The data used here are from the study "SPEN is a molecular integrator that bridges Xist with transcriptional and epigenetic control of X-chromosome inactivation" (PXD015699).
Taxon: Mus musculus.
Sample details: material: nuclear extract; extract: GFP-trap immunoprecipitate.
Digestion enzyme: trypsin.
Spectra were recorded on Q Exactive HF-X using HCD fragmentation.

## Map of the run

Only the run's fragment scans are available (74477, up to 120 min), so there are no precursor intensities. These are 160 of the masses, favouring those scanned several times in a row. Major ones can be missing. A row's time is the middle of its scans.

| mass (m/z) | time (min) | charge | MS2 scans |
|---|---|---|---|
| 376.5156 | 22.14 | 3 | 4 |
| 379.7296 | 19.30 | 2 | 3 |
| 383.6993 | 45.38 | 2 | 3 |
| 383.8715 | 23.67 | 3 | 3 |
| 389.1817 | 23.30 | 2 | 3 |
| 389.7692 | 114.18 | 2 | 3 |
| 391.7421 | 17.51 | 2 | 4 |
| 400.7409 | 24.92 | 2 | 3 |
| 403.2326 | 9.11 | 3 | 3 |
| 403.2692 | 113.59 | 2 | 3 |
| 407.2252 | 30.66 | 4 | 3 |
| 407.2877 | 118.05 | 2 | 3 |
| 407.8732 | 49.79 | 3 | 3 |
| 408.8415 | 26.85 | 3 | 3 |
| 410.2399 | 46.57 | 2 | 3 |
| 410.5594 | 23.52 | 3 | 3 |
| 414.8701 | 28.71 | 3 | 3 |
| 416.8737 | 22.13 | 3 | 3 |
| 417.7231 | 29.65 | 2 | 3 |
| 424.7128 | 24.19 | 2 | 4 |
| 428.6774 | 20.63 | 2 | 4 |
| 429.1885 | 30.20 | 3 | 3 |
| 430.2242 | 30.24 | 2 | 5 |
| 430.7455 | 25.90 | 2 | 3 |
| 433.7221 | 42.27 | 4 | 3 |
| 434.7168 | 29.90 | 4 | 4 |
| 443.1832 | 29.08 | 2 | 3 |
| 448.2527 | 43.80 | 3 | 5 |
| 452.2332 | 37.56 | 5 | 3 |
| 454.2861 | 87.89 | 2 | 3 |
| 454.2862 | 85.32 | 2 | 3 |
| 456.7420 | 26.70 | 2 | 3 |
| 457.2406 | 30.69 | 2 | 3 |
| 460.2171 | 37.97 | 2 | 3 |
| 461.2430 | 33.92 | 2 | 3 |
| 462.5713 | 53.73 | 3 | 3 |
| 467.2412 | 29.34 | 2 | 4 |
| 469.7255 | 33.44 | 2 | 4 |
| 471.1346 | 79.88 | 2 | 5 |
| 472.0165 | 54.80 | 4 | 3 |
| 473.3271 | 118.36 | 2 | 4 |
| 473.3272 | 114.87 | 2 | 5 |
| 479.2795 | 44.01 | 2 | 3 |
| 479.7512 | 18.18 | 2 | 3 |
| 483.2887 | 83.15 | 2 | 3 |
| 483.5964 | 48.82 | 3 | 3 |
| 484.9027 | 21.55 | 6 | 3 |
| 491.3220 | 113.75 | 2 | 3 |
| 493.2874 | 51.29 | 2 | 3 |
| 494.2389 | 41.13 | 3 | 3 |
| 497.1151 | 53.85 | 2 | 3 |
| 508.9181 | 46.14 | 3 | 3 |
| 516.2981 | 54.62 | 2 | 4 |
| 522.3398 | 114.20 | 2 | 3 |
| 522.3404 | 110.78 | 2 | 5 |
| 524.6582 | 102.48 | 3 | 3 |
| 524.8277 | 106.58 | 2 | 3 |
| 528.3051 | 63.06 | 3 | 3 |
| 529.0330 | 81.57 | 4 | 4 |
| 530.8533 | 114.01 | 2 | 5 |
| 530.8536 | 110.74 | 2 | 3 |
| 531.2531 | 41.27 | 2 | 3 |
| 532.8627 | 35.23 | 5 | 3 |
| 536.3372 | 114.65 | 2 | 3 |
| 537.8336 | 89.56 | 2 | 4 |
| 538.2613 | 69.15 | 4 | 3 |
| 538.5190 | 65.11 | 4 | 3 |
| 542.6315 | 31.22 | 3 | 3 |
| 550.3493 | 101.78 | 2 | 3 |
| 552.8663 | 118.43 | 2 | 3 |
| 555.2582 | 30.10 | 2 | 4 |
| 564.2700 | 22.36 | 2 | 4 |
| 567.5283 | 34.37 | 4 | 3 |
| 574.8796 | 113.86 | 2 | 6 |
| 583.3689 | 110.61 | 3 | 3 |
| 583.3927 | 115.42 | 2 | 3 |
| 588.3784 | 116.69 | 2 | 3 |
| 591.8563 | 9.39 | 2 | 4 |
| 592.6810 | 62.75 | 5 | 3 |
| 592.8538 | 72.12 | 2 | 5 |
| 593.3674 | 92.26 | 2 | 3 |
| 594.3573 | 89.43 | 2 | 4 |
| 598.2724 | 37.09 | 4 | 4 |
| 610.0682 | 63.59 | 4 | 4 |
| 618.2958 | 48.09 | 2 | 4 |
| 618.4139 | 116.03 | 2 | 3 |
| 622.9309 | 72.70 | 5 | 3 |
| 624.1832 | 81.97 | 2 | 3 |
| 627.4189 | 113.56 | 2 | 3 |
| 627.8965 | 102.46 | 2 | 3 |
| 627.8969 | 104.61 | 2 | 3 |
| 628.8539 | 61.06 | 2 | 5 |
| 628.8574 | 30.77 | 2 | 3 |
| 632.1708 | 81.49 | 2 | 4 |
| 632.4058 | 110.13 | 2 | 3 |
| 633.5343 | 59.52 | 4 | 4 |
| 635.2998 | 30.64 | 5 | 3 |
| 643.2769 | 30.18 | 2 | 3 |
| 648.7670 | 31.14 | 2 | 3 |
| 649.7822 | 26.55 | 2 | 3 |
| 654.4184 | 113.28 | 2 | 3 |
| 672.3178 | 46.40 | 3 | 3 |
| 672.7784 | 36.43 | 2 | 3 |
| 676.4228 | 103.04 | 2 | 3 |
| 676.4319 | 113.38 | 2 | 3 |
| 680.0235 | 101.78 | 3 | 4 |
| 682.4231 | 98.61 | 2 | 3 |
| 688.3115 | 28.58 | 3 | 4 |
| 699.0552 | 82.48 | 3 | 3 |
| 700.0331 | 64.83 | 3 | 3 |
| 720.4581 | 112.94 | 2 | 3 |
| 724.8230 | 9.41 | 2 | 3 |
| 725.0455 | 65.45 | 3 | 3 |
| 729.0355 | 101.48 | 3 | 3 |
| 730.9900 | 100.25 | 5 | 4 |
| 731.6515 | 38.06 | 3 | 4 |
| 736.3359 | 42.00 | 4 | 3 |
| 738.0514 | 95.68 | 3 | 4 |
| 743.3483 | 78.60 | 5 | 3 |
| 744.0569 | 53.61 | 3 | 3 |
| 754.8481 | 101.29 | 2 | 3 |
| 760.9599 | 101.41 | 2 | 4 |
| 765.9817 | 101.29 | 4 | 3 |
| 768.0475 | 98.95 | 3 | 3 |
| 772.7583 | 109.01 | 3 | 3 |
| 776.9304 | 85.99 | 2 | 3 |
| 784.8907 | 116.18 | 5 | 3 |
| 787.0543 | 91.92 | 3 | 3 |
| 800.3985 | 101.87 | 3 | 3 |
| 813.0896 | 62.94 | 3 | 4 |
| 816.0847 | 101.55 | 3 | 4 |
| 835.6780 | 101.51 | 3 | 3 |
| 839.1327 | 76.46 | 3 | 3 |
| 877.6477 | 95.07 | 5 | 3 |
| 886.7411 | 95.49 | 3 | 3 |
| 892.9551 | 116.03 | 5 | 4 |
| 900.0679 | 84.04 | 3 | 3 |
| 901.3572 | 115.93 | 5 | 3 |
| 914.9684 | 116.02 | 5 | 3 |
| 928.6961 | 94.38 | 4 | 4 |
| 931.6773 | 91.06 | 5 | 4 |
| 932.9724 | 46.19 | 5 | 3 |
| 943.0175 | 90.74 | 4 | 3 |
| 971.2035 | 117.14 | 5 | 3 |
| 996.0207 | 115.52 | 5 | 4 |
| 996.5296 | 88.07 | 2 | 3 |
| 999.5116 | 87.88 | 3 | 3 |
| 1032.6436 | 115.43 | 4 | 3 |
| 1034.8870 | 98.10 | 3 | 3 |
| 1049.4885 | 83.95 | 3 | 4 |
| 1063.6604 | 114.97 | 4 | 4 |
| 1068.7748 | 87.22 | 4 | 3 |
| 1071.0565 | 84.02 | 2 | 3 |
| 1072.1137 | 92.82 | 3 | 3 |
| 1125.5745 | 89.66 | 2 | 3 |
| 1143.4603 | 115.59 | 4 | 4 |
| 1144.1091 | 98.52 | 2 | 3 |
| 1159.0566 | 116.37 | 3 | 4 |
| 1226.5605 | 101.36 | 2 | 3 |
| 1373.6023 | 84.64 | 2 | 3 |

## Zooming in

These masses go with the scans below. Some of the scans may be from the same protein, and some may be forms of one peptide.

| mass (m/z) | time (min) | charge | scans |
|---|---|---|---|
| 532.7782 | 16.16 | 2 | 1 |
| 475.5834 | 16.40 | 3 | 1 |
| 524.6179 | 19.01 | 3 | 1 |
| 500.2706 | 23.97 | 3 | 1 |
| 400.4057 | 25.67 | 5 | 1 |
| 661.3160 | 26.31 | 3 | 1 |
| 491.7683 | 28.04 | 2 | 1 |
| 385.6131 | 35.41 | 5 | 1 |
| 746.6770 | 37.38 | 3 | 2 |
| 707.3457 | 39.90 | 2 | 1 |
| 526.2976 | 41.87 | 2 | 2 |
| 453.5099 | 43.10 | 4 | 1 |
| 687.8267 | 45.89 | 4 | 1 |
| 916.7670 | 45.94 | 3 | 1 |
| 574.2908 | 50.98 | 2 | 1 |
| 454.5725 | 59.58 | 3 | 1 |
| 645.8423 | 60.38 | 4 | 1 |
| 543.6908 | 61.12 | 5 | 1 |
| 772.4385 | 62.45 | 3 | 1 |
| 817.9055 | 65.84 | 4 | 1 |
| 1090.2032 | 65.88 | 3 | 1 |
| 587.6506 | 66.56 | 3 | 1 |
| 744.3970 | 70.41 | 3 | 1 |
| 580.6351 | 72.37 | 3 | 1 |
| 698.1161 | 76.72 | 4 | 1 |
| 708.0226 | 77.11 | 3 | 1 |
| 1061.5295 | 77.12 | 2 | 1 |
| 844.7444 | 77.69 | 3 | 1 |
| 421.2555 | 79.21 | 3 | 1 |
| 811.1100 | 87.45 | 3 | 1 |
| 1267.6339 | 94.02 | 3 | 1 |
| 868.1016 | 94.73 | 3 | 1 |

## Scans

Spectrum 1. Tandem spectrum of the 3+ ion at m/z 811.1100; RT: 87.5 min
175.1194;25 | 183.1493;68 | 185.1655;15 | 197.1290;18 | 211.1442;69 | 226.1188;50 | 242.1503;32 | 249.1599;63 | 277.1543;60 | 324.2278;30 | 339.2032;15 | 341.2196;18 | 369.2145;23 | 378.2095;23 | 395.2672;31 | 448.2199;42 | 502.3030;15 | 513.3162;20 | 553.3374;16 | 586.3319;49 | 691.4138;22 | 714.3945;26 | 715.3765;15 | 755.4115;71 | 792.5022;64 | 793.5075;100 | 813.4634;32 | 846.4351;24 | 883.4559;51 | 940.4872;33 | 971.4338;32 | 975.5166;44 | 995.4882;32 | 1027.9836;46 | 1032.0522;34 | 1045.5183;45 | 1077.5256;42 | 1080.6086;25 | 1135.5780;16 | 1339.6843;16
Candidate: ASPLLAIGQQLAHQMQLEGGKQL
Reliability: 0.90
Protein: Ribosome biogenesis protein SLX9 homolog (Slx9, P58468)
Peak labels:
242.15	y2-H2O+
341.22	a4+
369.21	b4+
502.30	y5+
553.34	b6+
846.44	y15-NH3++
883.46	y16++
975.52	y18++
1032.05	y19++
1339.68	y12+

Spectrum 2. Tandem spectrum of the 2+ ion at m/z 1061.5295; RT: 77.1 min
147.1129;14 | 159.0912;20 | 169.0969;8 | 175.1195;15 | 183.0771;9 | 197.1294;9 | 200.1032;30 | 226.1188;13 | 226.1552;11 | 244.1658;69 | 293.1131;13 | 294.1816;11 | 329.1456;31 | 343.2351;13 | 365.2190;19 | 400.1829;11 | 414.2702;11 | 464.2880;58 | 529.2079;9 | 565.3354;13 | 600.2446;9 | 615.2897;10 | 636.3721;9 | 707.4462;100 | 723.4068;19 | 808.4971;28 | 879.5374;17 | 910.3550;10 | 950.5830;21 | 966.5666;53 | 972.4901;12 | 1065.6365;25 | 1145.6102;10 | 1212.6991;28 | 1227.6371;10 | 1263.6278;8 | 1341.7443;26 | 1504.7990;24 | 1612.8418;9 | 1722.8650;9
Candidate: AQEASMYEFVSATPPVAVPK
Reliability: 0.99
Protein: BRCA1-associated RING domain protein 1 (Bard1, O70445)
Peak labels:
147.11	y1+
183.08	b2-NH3+
197.13	internal-PV
200.10	b2+
226.16	y2-H2O+
244.17	y2+
293.11	internal-YE
294.18	internal-PPV
329.15	b3+
343.24	y3+
365.22	internal-PPVA
400.18	b4+
414.27	y4+
464.29	internal-PPVAV
600.24	b6-H2O+
707.45	y7+
808.50	y8+
879.54	y9+
910.36	b8+
966.57	y10+
1065.64	y11+
1212.70	y12+
1341.74	y13+
1504.80	y14+
1722.87	y16+

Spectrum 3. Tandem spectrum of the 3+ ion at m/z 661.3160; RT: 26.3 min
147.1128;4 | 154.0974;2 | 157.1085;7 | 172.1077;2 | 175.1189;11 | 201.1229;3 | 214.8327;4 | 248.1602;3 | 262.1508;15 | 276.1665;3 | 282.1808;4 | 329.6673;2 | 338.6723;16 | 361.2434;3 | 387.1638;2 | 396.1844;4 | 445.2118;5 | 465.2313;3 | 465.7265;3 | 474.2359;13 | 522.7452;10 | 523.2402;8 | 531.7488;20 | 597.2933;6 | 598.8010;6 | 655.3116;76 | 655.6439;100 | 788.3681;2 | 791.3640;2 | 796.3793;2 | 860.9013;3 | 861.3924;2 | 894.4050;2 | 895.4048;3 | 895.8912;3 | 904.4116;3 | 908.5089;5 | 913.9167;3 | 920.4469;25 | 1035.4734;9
Candidate: YGSIIDRDDRDERESR
Reliability: 0.90
Protein: RNA-binding protein 5 (Rbm5, Q91YE7)
Peak labels:
157.11	y1-H2O+
175.12	y1+
201.12	internal-SI
262.15	y2+
329.67	y5-H2O++
338.67	y5++
387.16	internal-DRD
396.18	y6++
465.23	y7-H2O++
465.73	y7-NH3++
474.24	y7++
522.75	y8-H2O++
523.24	y8-NH3++
531.75	y8++
655.31	prec-H2O+++
655.64	prec-NH3+++
791.36	y6+
796.38	b13++
860.90	b14++
895.40	b15-H2O++
904.41	b15++
920.45	b8+
1035.47	b9+

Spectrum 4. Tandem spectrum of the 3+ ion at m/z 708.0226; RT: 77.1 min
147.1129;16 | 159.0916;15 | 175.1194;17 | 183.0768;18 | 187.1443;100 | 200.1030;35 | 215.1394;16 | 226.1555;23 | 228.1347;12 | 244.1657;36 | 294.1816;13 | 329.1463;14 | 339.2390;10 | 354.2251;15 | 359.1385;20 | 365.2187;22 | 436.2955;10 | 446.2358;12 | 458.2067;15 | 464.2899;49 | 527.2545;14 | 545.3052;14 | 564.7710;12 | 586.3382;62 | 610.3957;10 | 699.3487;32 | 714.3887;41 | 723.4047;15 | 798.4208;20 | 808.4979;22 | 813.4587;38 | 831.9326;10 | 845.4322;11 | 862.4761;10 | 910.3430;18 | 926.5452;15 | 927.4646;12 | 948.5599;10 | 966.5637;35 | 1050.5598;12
Same neutral mass as scan 2, in a different charge state and at about the same time. The peaks in common include that scan's b2+, b3+, y1+, y2+, y8+ and y10+.
Candidate: AQEASMYEFVSATPPVAVPK
Reliability: 0.90
Protein: BRCA1-associated RING domain protein 1 (Bard1, O70445)
Peak labels:
147.11	y1+
183.08	b2-NH3+
200.10	b2+
226.16	y2-H2O+
244.17	y2+
294.18	internal-PPV
329.15	b3+
354.23	y7++
365.22	internal-PPVA
464.29	internal-PPVAV
610.40	y6+
808.50	y8+
948.56	y10-H2O+
966.56	y10+

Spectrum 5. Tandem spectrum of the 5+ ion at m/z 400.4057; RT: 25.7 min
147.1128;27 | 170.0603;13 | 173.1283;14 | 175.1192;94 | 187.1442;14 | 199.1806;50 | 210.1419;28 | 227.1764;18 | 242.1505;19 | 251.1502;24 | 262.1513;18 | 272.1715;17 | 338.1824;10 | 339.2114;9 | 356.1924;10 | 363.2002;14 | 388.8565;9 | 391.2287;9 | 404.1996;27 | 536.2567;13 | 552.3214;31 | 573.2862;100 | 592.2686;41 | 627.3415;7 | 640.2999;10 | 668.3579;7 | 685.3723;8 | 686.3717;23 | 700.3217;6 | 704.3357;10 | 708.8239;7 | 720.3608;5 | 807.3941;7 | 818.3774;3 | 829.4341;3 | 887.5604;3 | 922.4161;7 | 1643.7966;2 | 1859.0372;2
Candidate: LQNLLHDNKDSKDNTSR
Reliability: 0.99
Protein: BRCA1-associated RING domain protein 1 (Bard1, O70445)
Peak labels:
175.12	y1+
242.15	b2+
262.15	y2+
338.18	b3-H2O+
356.19	b3+
363.20	y3+
388.86	y10+++
404.20	y7++
592.27	y5+
640.30	y11++
700.32	y12-NH3++
708.82	y12++
720.36	y6+
807.39	y7+
922.42	y8+

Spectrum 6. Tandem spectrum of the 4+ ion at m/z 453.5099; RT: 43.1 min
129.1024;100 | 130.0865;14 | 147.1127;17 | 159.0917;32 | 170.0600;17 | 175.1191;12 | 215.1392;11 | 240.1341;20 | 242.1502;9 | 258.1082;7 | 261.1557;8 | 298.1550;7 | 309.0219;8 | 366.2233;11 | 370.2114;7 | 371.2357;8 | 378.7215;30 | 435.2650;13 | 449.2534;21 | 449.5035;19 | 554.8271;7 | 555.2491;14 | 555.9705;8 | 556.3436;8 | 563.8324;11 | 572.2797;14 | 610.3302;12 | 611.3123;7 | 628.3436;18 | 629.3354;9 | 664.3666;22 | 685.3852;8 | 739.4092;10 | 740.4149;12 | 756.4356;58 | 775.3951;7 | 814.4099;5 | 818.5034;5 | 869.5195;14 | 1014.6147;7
Candidate: KWQELEKLPLRENK
Reliability: 0.99
Protein: TRIO and F-actin-binding protein (Triobp, Q99KW3)
Peak labels:
129.10	y1-H2O+
130.09	y1-NH3+
147.11	y1+
159.09	immonium W
258.11	internal-QE
261.16	y2+
298.16	b2-NH3+
370.21	y6-NH3++
378.72	y6++
435.27	y7++
449.25	prec-NH3++++
449.50	prec-NH3++++ iso1
554.83	y9-H2O++
563.83	y9++
572.28	b4+
610.33	internal-PLREN
739.41	y6-NH3+
740.41	y12-NH3++
756.44	y6+
814.41	b6+
869.52	y7+

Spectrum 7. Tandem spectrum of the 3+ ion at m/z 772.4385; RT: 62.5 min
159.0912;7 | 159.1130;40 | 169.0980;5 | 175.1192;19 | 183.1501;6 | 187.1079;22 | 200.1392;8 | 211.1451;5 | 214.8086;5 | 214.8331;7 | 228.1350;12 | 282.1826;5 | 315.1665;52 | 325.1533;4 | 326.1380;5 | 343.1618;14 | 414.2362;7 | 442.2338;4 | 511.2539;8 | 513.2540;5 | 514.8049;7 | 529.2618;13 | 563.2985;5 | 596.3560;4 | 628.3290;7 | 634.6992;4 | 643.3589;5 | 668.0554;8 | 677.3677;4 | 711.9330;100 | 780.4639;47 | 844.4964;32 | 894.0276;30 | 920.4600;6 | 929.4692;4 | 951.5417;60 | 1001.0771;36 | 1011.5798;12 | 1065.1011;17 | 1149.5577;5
Candidate: SVQVDVQHPALIPVLRPYQR
Reliability: 0.99
Protein: E3 ubiquitin-protein ligase SHPRH (Shprh, Q7TPQ3)
Peak labels:
159.11	a2+
169.10	b2-H2O+
175.12	y1+
183.15	internal-IP-CO
187.11	b2+
200.14	internal-VQ-CO
211.15	internal-IP
228.14	internal-VQ
282.18	internal-PAL
315.17	b3+
343.16	internal-QVD
414.24	b4+
442.23	internal-VQVD
511.25	b5-H2O+
514.80	y8++
529.26	b5+
563.30	y4+
628.33	b6+
711.93	y12++
780.46	y13++
844.50	y14++
894.03	y15++
951.54	y16++
1001.08	y17++
1011.58	y8-NH3+
1065.10	y18++

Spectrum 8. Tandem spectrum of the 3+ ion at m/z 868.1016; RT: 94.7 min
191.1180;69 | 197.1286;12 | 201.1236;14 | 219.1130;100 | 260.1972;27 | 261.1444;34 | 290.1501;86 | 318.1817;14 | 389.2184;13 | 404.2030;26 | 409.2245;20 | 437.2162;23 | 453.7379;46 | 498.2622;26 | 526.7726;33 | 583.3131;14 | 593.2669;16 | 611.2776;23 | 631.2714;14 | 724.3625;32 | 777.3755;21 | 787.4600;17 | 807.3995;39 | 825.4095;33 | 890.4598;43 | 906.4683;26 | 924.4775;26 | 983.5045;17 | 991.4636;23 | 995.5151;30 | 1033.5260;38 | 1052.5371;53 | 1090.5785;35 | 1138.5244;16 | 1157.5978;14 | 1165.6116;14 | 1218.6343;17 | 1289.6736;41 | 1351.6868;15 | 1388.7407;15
Candidate: HSEASVLTVAGLADLFTKENEELE
Reliability: 0.90
Protein: E3 ubiquitin-protein ligase SHPRH (Shprh, Q7TPQ3)
Peak labels:
201.12	internal-TV
261.14	y2+
404.20	b8-H2O++
453.74	b9-H2O++
498.26	b10++
526.77	b11++
583.31	b12++
593.27	b6-H2O+
611.28	b6+
724.36	b7+
807.40	b8-H2O+
825.41	b8+
906.47	b9-H2O+
924.48	b9+
991.46	y8+
995.52	b10+
1033.53	b20-H2O++
1052.54	b11+
1138.52	y9+
1165.61	b12+
1351.69	b14+

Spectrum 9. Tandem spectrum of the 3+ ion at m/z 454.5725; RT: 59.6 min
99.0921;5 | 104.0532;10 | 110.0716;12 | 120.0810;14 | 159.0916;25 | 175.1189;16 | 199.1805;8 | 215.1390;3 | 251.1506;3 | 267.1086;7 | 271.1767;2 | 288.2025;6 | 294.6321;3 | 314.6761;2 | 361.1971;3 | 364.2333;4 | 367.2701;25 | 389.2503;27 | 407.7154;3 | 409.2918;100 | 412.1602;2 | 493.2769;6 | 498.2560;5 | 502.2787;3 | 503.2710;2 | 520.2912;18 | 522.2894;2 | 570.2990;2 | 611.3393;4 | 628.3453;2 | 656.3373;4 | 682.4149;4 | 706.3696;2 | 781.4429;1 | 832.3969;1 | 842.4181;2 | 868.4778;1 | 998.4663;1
Candidate: LLHEYWMTLR
Reliability: 0.99
Protein: E3 ubiquitin-protein ligase SHPRH (Shprh, Q7TPQ3)
Peak labels:
104.05	immonium M
110.07	immonium H
159.09	immonium W
175.12	y1+
199.18	a2+
215.14	internal-TL
251.15	internal-LH
267.11	internal-HE
271.18	y2-NH3+
288.20	y2+
364.23	b3+
389.25	y3+
493.28	b4+
502.28	y4-H2O+
520.29	y4+
628.35	a5+
656.34	b5+
706.37	y5+
842.42	b6+
998.47	y7+
Likely also present: LGRVQEFDSGLLHWR, 4+, precursor 453.99. Ions: y2+ 361.20, y3+ 498.26, y4+ 611.34, y6+ 781.44, y7+ 868.48

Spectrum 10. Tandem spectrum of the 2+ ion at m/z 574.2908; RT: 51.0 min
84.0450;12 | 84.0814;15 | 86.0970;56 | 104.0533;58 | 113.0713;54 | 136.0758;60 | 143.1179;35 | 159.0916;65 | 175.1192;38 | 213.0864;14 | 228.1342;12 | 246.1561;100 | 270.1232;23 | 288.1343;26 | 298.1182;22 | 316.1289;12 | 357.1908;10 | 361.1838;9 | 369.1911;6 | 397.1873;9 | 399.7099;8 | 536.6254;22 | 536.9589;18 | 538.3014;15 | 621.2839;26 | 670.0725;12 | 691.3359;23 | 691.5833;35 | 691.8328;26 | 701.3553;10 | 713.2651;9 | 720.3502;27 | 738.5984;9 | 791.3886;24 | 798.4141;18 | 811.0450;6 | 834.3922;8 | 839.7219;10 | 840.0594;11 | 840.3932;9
Candidate: GLWAVSETER
Reliability: 0.90
Protein: E3 ubiquitin-protein ligase SHPRH (Shprh, Q7TPQ3)
Peak labels:
84.05	immonium E-H2O
86.10	immonium L/I
143.12	a2+
159.09	immonium W
175.12	y1+
357.19	b3+
621.28	y5+
720.35	y6+
791.39	y7+

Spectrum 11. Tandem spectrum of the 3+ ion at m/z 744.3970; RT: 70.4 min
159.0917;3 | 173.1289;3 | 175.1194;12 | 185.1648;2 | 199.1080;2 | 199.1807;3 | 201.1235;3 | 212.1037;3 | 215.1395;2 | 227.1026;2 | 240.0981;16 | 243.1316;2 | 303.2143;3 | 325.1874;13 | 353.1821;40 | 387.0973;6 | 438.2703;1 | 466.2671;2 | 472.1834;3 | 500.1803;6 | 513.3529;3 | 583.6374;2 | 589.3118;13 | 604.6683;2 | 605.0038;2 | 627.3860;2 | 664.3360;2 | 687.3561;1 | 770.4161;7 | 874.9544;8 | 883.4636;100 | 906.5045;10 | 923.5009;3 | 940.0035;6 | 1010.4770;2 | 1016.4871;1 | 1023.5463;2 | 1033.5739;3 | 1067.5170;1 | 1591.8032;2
Candidate: [Gln->pyro-Glu]-QQLLPELVRNGDEENPLKR
Reliability: 0.99
Protein: RNA-binding protein 5 (Rbm5, Q91YE7)
Peak labels:
175.12	y1+
199.11	internal-PE-CO
212.10	a2+
227.10	internal-PE
240.10	b2+
303.21	y2+
325.19	a3+
353.18	b3+
438.27	a4+
466.27	b4+
513.35	y4+
664.34	y11++
770.42	y13++
874.95	y15-NH3++
883.46	y15++
940.00	y16++

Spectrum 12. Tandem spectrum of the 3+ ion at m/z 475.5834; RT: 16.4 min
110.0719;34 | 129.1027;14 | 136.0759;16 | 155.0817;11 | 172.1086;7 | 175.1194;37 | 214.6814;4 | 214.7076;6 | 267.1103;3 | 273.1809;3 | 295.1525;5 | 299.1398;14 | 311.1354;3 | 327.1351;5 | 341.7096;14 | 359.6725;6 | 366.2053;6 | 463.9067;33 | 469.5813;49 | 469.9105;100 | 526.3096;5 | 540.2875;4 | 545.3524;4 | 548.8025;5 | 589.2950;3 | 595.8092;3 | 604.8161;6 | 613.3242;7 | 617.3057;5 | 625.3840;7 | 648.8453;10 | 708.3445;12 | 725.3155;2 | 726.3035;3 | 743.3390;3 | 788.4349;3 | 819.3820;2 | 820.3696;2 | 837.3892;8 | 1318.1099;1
Candidate: QAEEREHTLRR
Reliability: 0.99
Protein: TRIO and F-actin-binding protein (Triobp, Q99KW3)
Peak labels:
110.07	immonium H
172.11	a2+
175.12	y1+
267.11	internal-EH
273.18	y4++
299.14	b5-NH3++
311.14	b3-H2O+
341.71	y5++
366.21	y8+++
469.58	prec-H2O+++
469.91	prec-NH3+++
540.29	y8-NH3++
545.35	y4+
548.80	y8++
604.82	y9-NH3++
613.32	y9++
617.31	b10-NH3++
648.85	y10++
725.32	b6-H2O+
726.30	b6-NH3+
743.34	b6+

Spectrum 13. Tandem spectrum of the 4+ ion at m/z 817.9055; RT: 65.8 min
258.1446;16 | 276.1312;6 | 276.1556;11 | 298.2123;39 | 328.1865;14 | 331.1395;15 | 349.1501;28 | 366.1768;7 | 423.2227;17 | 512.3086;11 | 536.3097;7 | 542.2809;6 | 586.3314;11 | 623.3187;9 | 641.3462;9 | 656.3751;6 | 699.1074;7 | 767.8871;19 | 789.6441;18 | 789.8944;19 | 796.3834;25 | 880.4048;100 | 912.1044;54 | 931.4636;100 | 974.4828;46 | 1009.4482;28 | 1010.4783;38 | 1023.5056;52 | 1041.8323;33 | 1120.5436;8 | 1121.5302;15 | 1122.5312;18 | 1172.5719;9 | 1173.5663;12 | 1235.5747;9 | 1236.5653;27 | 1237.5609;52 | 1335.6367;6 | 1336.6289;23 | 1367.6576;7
Candidate: NSFQPVNSLREEERRESAAADAGFALFEK
Reliability: 0.90
Protein: RNA-binding protein 5 (Rbm5, Q91YE7)
Peak labels:
258.14	y2-H2O+
276.16	y2+
331.14	b3-H2O+
349.15	b3+
423.22	y3+
536.31	y4+
623.32	y17+++
796.38	b21+++
931.46	y25+++
1122.53	y11-NH3+

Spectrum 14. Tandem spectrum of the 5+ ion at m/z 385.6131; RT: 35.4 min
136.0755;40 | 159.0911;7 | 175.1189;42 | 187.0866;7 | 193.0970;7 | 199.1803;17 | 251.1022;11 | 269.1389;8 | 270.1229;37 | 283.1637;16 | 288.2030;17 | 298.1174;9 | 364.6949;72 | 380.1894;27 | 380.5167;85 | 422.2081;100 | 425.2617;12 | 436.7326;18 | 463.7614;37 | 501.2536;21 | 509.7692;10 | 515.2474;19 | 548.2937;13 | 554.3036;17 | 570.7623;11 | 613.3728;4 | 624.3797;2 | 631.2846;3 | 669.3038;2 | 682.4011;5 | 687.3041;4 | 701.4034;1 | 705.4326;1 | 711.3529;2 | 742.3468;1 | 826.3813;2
Candidate: TRSEREIEQLKEHLR
Reliability: 0.99
Protein: TRIO and F-actin-binding protein (Triobp, Q99KW3)
Peak labels:
175.12	y1+
269.14	y4-NH3++
288.20	y2+
380.19	b6++
425.26	y3+
436.73	b7++
501.25	b8++
554.30	y4+
682.40	y5+
742.35	b6-NH3+

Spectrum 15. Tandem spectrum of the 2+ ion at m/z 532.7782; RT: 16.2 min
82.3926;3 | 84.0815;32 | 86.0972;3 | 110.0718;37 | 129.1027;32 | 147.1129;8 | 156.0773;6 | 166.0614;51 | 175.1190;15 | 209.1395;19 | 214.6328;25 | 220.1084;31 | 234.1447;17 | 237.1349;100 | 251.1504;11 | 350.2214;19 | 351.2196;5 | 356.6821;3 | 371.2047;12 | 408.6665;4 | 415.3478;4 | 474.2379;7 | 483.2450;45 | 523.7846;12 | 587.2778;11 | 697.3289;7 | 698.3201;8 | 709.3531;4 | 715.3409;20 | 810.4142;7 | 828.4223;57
Candidate: VHLQSEHSK
Reliability: 0.99
Protein: Gamma-taxilin (Txlng, Q8BHN1)
Peak labels:
84.08	immonium K-NH3
86.10	immonium L/I
110.07	immonium H
129.10	y1-H2O+
147.11	y1+
209.14	a2+
234.14	y2+
237.13	b2+
251.15	internal-HL
350.22	b3+
371.20	y3+
474.24	y8-H2O++
483.25	y8++
587.28	y5+
697.33	y6-H2O+
715.34	y6+
810.41	y7-H2O+
828.42	y7+

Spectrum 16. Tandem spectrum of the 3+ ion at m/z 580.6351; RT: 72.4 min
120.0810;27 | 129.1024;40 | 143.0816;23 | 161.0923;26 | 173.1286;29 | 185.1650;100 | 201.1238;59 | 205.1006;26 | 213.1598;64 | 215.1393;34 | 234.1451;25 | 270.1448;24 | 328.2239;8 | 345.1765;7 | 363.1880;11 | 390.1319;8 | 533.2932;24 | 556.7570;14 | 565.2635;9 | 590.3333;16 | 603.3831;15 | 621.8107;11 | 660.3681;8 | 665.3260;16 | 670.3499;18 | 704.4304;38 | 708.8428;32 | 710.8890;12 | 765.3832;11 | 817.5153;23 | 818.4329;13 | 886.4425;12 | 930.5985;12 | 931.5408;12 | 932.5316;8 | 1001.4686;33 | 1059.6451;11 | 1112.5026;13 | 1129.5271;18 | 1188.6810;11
Candidate: STMTMEELLTSLQKK
Reliability: 0.99
Protein: E3 ubiquitin-protein ligase SHPRH (Shprh, Q7TPQ3)
Peak labels:
129.10	y1-H2O+
161.09	a2+
603.38	y5+
660.37	y11++
704.43	y6+
710.89	y12++
817.52	y7+
930.60	y8+
1059.65	y9+
1188.68	y10+

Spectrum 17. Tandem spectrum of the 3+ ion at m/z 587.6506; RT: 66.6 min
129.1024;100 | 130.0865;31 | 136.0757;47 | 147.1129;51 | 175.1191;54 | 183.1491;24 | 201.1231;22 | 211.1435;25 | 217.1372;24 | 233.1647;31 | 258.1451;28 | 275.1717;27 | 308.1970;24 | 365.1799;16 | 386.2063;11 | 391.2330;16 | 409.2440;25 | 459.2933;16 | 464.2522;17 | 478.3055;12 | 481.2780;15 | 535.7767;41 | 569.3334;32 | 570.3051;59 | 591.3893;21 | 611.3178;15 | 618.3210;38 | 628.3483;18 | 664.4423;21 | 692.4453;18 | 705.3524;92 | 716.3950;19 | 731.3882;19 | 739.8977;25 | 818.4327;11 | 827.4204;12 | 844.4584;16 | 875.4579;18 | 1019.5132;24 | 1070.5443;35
Candidate: NGPLVFIGSGLSSQQQK at M+1
Reliability: 0.99
Protein: BRCA1-associated RING domain protein 1 (Bard1, O70445)
Peak labels:
129.10	y1-H2O+
130.09	y1-NH3+
147.11	y1+
258.15	y2-NH3+
275.17	y2+
365.18	b4-NH3+
386.21	y3-NH3+
464.25	b5-NH3+
481.28	b5+
611.32	b6-NH3+
618.32	y5+
628.35	b6+
705.35	y6+
818.43	y7+
875.46	y8+
1019.51	y10+

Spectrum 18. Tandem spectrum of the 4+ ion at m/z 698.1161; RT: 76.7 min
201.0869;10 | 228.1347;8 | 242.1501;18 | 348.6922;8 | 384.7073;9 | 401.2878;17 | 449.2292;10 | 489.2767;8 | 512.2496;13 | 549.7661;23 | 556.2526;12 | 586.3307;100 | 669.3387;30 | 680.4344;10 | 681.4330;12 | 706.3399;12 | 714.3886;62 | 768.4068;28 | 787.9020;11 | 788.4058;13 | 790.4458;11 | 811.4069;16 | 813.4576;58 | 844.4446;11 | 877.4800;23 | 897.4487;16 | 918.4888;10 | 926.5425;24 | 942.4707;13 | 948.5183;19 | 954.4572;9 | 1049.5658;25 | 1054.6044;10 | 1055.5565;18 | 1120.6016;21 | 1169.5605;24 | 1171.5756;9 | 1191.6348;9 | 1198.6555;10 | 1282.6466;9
Candidate: LQQEKEWLLAEETAATASAIEAMKK
Reliability: 0.90
Protein: TRIO and F-actin-binding protein (Triobp, Q99KW3)
Peak labels:
242.15	b2+
790.45	y7+
811.41	y16++
877.48	y8+
942.47	b7+
948.52	y9+
1049.57	y10+
1055.56	b8+
1120.60	y11+
1191.63	y12+

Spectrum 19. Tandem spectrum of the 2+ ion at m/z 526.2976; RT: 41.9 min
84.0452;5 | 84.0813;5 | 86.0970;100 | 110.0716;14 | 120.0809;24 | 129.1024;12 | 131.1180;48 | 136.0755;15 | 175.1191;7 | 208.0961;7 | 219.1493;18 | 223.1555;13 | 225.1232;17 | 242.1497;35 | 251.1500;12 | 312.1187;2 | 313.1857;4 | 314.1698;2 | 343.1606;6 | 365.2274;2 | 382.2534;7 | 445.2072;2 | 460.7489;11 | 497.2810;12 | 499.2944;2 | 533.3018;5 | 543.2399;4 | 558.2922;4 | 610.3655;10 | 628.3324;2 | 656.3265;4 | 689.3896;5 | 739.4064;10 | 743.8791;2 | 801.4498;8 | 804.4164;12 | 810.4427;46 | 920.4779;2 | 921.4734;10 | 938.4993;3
Candidate: LQAEIDNIK[Label:13C(6)15N(2)]
Reliability: 0.99
Peak labels:
84.05	immonium E-H2O
86.10	immonium L/I
225.12	b2-NH3+
242.15	b2+
313.19	b3+
314.17	internal-AEI
343.16	internal-IDN
365.23	y3-NH3+
382.25	y3+
460.75	y8-H2O++
497.28	y4+
610.37	y5+
739.41	y6+
810.44	y7+
921.47	y8-NH3+
938.50	y8+

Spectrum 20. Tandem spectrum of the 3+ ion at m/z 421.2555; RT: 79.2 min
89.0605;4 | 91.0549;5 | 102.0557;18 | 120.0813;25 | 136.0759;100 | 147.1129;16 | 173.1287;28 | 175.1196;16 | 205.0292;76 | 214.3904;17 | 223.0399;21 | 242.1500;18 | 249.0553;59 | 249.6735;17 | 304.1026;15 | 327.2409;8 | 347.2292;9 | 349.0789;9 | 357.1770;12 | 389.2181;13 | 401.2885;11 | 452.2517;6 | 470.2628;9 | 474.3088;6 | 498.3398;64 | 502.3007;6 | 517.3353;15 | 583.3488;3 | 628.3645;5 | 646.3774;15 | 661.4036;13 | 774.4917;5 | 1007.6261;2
Candidate: TVSSILYPLLR
Reliability: 0.99
Protein: E3 ubiquitin-protein ligase SHPRH (Shprh, Q7TPQ3)
Peak labels:
136.08	immonium Y
173.13	a2+
175.12	y1+
249.67	y4++
357.18	b4-H2O+
401.29	y3+
470.26	b5-H2O+
498.34	y4+
583.35	b6-H2O+
661.40	y5+
774.49	y6+

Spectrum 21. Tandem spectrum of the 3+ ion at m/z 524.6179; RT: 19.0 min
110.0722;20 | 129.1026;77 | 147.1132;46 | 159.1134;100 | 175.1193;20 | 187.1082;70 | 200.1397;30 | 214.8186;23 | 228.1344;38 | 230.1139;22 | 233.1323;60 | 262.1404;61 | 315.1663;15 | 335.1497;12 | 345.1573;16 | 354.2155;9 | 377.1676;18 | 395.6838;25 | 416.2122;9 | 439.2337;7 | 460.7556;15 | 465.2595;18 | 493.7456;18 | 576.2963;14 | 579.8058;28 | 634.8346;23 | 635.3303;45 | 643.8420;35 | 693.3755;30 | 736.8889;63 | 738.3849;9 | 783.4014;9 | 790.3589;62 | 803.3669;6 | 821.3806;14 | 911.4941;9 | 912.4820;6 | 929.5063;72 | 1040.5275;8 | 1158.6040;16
Candidate: VSVQTQPQKAKDDK
Reliability: 0.99
Protein: BRCA1-associated RING domain protein 1 (Bard1, O70445)
Peak labels:
129.10	y1-H2O+
147.11	y1+
159.11	a2+
187.11	b2+
200.14	internal-KA
228.13	internal-VQ
230.11	internal-QT
262.14	y2+
315.17	internal-SVQ
354.22	internal-PQK
377.17	y3+
416.21	internal-SVQT
465.26	y8++
576.30	y5+
579.81	y10++
634.83	y11-H2O++
635.33	y11-NH3++
643.84	y11++
693.38	y12++
736.89	y13++
911.49	y8-H2O+
912.48	y8-NH3+
929.51	y8+
1040.53	y9-NH3+
1158.60	y10+

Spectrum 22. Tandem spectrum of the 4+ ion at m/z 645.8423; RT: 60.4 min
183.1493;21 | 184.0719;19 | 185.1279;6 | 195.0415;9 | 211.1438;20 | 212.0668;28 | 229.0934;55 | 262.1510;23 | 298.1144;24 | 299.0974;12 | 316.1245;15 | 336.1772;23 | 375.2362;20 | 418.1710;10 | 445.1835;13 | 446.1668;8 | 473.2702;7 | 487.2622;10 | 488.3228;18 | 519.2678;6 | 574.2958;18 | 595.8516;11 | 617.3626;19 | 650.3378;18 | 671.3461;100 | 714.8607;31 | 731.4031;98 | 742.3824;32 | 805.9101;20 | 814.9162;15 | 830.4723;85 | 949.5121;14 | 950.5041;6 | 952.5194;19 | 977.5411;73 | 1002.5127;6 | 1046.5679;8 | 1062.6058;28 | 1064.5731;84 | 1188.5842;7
Candidate: KADGPRPSLDYVELSPLAPSSPQR
Reliability: 0.90
Protein: TRIO and F-actin-binding protein (Triobp, Q99KW3)
Peak labels:
336.18	y6++
487.26	y4+
519.27	b10++
574.30	y5+
650.34	b12++
671.35	y6+
714.86	b13++
742.38	y7+
805.91	b15-H2O++
814.92	b15++
952.52	y9+
Likely also present: NNSFVNEIISR, 2+, precursor 646.83. Ions: b2+ 229.09, y2+ 262.15, b3+ 316.12, y3+ 375.24, y5+ 617.36, y6+ 731.40, y7+ 830.47, y8+ 977.54, y9+ 1064.57

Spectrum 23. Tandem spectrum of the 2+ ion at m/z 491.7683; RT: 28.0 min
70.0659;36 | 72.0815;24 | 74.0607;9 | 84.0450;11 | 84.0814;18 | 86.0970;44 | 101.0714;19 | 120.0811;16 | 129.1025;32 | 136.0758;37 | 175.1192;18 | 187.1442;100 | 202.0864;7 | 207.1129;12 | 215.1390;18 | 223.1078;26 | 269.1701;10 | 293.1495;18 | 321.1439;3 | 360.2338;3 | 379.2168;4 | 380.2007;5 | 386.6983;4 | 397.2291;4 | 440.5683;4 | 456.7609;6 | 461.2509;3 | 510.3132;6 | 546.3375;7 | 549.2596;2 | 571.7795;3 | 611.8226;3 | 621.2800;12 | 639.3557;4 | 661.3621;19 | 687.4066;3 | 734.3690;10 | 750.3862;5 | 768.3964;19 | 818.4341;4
Candidate: TIEELQNK[Label:13C(6)15N(2)]
Reliability: 0.95
Protein: Keratin, type I cytoskeletal 17 (KRT17, Q04695, Homo sapiens) (or a close relative), a common contaminant
Peak labels:
74.06	a1+
84.05	immonium E-H2O
86.10	immonium L/I
101.07	immonium Q
187.14	a2+
215.14	b2+
269.17	y2+
379.22	y3-H2O+
380.20	y3-NH3+
397.23	y3+
510.31	y4+
639.36	y5+
750.39	y6-H2O+
768.40	y6+

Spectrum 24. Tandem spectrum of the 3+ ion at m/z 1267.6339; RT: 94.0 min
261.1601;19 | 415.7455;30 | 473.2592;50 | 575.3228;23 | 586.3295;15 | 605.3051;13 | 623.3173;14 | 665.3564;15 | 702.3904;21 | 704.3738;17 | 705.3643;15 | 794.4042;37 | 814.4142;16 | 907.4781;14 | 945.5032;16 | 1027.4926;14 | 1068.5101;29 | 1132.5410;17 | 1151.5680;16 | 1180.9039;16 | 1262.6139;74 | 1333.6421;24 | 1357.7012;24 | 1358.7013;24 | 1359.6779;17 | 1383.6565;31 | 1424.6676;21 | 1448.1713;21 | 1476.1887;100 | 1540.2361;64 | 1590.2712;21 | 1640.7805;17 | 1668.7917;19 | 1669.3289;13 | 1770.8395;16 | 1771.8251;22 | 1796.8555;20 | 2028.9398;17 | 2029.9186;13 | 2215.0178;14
Candidate: LFFNTVKGQTAIFEEMIEDEEGLVDDRVPTTTR
Reliability: 0.90
Protein: E3 ubiquitin-protein ligase SHPRH (Shprh, Q7TPQ3)
Peak labels:
261.16	b2+
415.75	y7++
473.26	y8++
575.32	y5+
605.31	b5-H2O+
623.32	b5+
665.36	y12++
704.37	b6-H2O+
705.36	b6-NH3+
794.40	y14++
945.50	y8+
1180.90	y31+++
1383.66	y24++
1476.19	y26++
1540.24	y27++
1770.84	y31++

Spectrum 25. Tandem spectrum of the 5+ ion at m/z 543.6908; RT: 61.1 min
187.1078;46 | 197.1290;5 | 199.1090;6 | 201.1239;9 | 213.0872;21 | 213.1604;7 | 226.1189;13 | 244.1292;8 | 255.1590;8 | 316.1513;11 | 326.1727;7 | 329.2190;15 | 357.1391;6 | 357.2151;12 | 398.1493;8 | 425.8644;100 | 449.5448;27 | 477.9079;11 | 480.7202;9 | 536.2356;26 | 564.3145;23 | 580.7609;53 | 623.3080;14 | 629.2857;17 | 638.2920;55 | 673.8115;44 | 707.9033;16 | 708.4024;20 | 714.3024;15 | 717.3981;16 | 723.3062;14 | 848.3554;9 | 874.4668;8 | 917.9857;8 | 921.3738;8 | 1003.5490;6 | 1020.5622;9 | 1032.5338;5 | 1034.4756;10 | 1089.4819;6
Candidate: VSGLPTPDLSWQLDGKPIRPDSAHK
Reliability: 0.90
Protein: Palladin (Palld, Q9ET54)
Peak labels:
187.11	b2+
226.12	b3-H2O+
244.13	b3+
316.15	internal-DLS
326.17	internal-PDL
329.22	a4+
357.22	b4+
717.40	y13++
874.47	y15++
917.99	y16++
1020.56	y9+

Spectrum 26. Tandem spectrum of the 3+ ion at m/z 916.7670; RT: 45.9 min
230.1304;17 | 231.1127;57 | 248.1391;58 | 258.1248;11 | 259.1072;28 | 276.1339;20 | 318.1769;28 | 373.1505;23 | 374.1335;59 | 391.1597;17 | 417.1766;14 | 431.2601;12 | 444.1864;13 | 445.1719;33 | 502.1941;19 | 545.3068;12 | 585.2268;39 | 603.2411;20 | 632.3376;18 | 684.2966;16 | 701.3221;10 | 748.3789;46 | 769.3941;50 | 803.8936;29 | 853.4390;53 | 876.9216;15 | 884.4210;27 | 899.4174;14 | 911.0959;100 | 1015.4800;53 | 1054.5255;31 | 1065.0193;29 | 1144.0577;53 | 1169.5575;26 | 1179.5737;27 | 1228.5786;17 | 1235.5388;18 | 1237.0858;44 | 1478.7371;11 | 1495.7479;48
Candidate: QFDAGTVNYEQPTKDGIDHSNIGNK
Reliability: 0.99
Protein: RNA-binding protein 5 (Rbm5, Q91YE7)
Peak labels:
248.14	a2+
258.12	b2-H2O+
259.11	b2-NH3+
276.13	b2+
318.18	y3+
373.15	b3-H2O+
374.13	b3-NH3+
391.16	b3+
431.26	y4+
444.19	b4-H2O+
445.17	b4-NH3+
502.19	b5-NH3+
545.31	y5+
603.24	b6-NH3+
632.34	y6+
701.32	b7-H2O+
748.38	y14++
769.39	y7+
803.89	y15-NH3++
876.92	y16++
884.42	y8+
911.10	prec-NH3+++
1015.48	y18++
1054.53	y10+
1065.02	y19++
1144.06	y21++
1169.56	y11+
1179.57	y22++
1228.58	y23-NH3++
1235.54	b11-H2O+
1237.09	y23++
1478.74	y14-NH3+
1495.75	y14+

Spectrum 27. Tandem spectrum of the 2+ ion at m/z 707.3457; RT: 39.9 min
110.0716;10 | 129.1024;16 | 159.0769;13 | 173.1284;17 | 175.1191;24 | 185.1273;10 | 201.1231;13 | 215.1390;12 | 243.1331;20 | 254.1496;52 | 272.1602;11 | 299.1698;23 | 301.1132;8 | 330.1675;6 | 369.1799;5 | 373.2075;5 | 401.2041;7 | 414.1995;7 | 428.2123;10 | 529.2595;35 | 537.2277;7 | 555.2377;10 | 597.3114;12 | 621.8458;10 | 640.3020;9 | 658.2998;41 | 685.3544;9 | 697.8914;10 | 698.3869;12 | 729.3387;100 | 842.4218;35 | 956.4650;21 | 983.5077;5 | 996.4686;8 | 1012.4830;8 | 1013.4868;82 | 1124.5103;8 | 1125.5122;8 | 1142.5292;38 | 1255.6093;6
Candidate: ASLEGNLAETENR[Label:13C(6)15N(4)]
Reliability: 0.99
Protein: Keratin, type I cytoskeletal 17 (KRT17, Q04695, Homo sapiens) (or a close relative), a common contaminant
Peak labels:
159.08	b2+
173.13	internal-SL-CO
185.13	y1+
201.12	internal-SL
215.14	internal-LE-CO
243.13	internal-LE
254.15	b3-H2O+
272.16	b3+
299.17	y2+
301.11	internal-EGN
330.17	internal-SLE
373.21	a4+
401.20	b4+
414.20	internal-LEGN
428.21	y3+
529.26	y4+
555.24	b6-NH3+
658.30	y5+
685.35	b7+
729.34	y6+
842.42	y7+
956.47	y8+
996.47	y9-NH3+
1013.49	y9+
1124.51	y10-H2O+
1125.51	y10-NH3+
1142.53	y10+
1255.61	y11+

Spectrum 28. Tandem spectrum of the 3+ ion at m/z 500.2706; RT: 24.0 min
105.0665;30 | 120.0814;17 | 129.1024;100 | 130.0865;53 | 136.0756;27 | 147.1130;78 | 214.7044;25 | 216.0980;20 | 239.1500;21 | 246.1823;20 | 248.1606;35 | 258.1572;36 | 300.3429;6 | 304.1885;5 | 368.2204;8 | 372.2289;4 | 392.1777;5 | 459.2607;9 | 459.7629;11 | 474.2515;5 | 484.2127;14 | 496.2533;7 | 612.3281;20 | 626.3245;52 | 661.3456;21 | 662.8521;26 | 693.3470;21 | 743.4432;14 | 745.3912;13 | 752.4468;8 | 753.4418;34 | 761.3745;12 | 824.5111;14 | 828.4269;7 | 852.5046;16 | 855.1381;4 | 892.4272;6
Candidate: INREENLRPETK
Reliability: 0.90
Protein: BRCA1-associated RING domain protein 1 (Bard1, O70445)
Peak labels:
129.10	y1-H2O+
130.09	y1-NH3+
147.11	y1+
248.16	y2+
372.23	y6++
474.25	y4+
496.25	b4-NH3+
626.32	b10++
743.44	y6+

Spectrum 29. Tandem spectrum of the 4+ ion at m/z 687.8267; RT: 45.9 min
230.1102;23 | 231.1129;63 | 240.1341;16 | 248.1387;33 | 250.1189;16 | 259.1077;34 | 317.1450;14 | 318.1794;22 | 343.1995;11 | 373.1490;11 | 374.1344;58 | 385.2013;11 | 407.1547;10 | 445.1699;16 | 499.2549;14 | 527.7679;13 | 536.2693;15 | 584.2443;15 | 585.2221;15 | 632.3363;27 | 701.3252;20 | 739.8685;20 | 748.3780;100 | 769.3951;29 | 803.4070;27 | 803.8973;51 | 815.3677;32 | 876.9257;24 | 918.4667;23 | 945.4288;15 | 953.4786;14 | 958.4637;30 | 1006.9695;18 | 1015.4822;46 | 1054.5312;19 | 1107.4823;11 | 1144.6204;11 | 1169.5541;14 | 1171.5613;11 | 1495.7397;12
Same neutral mass as scan 26, in a different charge state and at about the same time. The peaks in common include scan 26's y6+, y7+, y10+, y11+, y14+, y14++, y16++ and y18++.
Candidate: QFDAGTVNYEQPTKDGIDHSNIGNK
Reliability: 0.90
Protein: RNA-binding protein 5 (Rbm5, Q91YE7)
Peak labels:
248.14	a2+
259.11	b2-NH3+
318.18	y3+
373.15	b3-H2O+
374.13	b3-NH3+
385.20	y7++
407.15	internal-NYE
445.17	b4-NH3+
499.25	y9++
527.77	y10++
632.34	y6+
701.33	b7-H2O+
739.87	y14-NH3++
748.38	y14++
769.40	y7+
803.41	y15-H2O++
803.90	y15-NH3++
815.37	b8-H2O+
876.93	y16++
958.46	y17++
1006.97	y18-NH3++
1015.48	y18++
1054.53	y10+
1107.48	b10-H2O+
1169.55	y11+
1495.74	y14+

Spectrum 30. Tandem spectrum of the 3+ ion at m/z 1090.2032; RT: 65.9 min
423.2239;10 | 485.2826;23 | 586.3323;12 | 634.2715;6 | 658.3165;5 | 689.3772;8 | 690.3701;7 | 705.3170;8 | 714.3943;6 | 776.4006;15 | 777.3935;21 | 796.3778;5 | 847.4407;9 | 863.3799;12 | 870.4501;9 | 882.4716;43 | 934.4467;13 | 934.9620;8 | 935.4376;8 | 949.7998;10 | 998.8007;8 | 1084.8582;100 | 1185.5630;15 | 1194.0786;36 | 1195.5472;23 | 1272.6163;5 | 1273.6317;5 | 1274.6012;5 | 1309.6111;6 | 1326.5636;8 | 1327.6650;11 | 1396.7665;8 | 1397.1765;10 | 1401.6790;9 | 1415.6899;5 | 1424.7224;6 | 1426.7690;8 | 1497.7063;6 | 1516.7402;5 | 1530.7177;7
Candidate: NSFQPVNSLREEERRESAAADAGFALFEK
Reliability: 0.60
Protein: RNA-binding protein 5 (Rbm5, Q91YE7), if the peptide is right
Peak labels:
423.22	y3+
882.47	y8+
1185.56	b21-NH3++
1194.08	b21++
1401.68	b12+
1530.72	b13+

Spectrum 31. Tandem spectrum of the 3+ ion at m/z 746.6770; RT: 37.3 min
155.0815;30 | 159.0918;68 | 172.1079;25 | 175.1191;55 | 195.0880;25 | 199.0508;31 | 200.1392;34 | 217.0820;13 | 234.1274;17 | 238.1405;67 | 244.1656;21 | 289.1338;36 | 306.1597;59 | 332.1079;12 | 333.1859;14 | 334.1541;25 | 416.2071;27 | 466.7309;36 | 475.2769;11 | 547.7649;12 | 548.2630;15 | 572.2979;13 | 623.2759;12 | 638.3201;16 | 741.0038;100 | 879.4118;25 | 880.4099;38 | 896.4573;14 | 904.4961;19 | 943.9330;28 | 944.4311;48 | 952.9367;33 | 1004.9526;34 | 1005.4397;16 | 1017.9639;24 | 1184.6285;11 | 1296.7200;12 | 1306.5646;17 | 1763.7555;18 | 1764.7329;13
Candidate: WFESTDGRTPETPSGDGSRR
Reliability: 0.90
Protein: TRIO and F-actin-binding protein (Triobp, Q99KW3)
Peak labels:
159.09	immonium W
175.12	y1+
217.08	internal-ES
238.14	y4++
306.16	a2+
334.15	b2+
416.21	y8++
466.73	y9++
475.28	y4+
741.00	prec-NH3+++
879.41	y17-H2O++
943.93	y18-H2O++
944.43	y18-NH3++
952.94	y18++
1017.96	y19-NH3++
1306.56	b11+
1763.76	b16+

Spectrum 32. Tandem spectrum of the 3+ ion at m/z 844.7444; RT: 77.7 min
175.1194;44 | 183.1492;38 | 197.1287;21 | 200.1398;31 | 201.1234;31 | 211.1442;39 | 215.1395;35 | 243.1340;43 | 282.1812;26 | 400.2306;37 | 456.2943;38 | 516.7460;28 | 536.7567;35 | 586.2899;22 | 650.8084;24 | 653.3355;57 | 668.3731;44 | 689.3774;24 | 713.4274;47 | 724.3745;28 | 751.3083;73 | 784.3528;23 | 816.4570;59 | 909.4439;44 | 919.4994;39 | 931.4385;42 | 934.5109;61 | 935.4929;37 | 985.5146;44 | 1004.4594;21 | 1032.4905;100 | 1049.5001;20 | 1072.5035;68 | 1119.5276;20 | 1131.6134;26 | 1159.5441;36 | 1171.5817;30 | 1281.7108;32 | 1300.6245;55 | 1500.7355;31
Candidate: ADGPRPSLDYVELSPLAPSS[Phospho]PQR
Reliability: 0.80
Other candidates: ADGPRPSLDYVELSPLAPS[Phospho]SPQR 0.10
The doubt is over which residue is modified.
Protein: TRIO and F-actin-binding protein (Triobp, Q99KW3)
Peak labels, taking the likeliest candidate:
175.12	y1+
183.15	internal-PL-CO
201.12	internal-SL
211.14	internal-PL
215.14	internal-EL-CO
243.13	internal-EL
282.18	internal-PLA
400.23	y3+
516.75	y9++
536.76	b10++
586.29	b11++
650.81	b12++
653.34	y6-H3PO4+
724.37	y7-H3PO4+
751.31	y6+
909.44	b9+
934.51	y9-H3PO4+
1032.49	y9+
1072.50	b10+
1119.53	y10+
1171.58	b11+
1300.62	b12+
1500.74	b14+

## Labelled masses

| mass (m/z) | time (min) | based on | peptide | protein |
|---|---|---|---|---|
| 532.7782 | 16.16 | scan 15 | VHLQSEHSK | Txlng |
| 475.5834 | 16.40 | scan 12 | QAEEREHTLRR | Triobp |
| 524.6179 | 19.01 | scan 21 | VSVQTQPQKAKDDK | Bard1 |
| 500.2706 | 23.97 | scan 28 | INREENLRPETK | Bard1 |
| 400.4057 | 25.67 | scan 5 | LQNLLHDNKDSKDNTSR | Bard1 |
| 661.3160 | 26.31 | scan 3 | YGSIIDRDDRDERESR | Rbm5 |
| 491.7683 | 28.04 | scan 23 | TIEELQNK[Label:13C(6)15N(2)] | KRT17 of Homo sapiens (or a close relative), a contaminant |
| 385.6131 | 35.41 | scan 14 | TRSEREIEQLKEHLR | Triobp |
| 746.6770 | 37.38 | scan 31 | WFESTDGRTPETPSGDGSRR | Triobp |
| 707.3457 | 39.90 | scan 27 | ASLEGNLAETENR[Label:13C(6)15N(4)] | KRT17 of Homo sapiens (or a close relative), a contaminant |
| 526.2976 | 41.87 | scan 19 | LQAEIDNIK[Label:13C(6)15N(2)] | - |
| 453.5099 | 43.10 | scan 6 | KWQELEKLPLRENK | Triobp |
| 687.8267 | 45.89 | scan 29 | QFDAGTVNYEQPTKDGIDHSNIGNK | Rbm5 |
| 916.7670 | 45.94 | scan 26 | QFDAGTVNYEQPTKDGIDHSNIGNK | Rbm5 |
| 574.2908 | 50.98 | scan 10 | GLWAVSETER | Shprh |
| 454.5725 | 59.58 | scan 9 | LLHEYWMTLR | Shprh |
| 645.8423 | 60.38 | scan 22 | KADGPRPSLDYVELSPLAPSSPQR | Triobp |
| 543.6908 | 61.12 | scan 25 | VSGLPTPDLSWQLDGKPIRPDSAHK | Palld |
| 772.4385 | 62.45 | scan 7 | SVQVDVQHPALIPVLRPYQR | Shprh |
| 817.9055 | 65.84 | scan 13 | NSFQPVNSLREEERRESAAADAGFALFEK | Rbm5 |
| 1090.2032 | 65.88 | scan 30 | NSFQPVNSLREEERRESAAADAGFALFEK (uncertain) | Rbm5, if the peptide is right |
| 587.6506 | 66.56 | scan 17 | NGPLVFIGSGLSSQQQK at M+1 | Bard1 |
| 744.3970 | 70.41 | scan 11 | [Gln->pyro-Glu]-QQLLPELVRNGDEENPLKR | Rbm5 |
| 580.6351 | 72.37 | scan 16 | STMTMEELLTSLQKK | Shprh |
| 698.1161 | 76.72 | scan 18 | LQQEKEWLLAEETAATASAIEAMKK | Triobp |
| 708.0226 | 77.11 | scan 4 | AQEASMYEFVSATPPVAVPK | Bard1 |
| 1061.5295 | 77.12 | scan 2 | AQEASMYEFVSATPPVAVPK | Bard1 |
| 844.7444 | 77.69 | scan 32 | ADGPRPSLDYVELSPLAPSS[Phospho]PQR (site uncertain) | Triobp |
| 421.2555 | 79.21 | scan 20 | TVSSILYPLLR | Shprh |
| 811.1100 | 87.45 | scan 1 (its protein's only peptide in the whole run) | ASPLLAIGQQLAHQMQLEGGKQL | Slx9 (rests on one peptide) |
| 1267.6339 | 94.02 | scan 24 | LFFNTVKGQTAIFEEMIEDEEGLVDDRVPTTTR | Shprh |
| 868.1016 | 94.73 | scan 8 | HSEASVLTVAGLADLFTKENEELE | Shprh |

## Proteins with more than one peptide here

- Scans 2, 4, 5, 17, 21 and 28: 5 peptides of BRCA1-associated RING domain protein 1 (Bard1, O70445). These scans cover residues 105-121, 153-186, 207-218 and 555-571 of its 765 residues.
- Scans 3, 11, 13, 26 and 29: 4 peptides of RNA-binding protein 5 (Rbm5, Q91YE7). These scans cover residues 16-31, 560-588, 596-614 and 725-749 of its 815 residues. Scan 30 may belong here too.
- Scans 6, 12, 14, 18, 22, 31 and 32: 7 peptides of TRIO and F-actin-binding protein (Triobp, Q99KW3). These scans cover residues 1584-1607, 1639-1658, 1679-1692, 1790-1814, 1872-1882 and 1982-1996 of its 2014 residues.
- Scans 7, 8, 9, 10, 16, 20 and 24: 7 peptides of E3 ubiquitin-protein ligase SHPRH (Shprh, Q7TPQ3). These scans cover residues 285-304, 957-967, 988-1002, 1248-1290, 1328-1337 and 1651-1674 of its 1674 residues.
- Scans 23 and 27: 2 peptides of Keratin, type I cytoskeletal 17 (KRT17, Q04695, Homo sapiens), a common contaminant. These scans cover residues 137-144 and 322-334 of its 432 residues.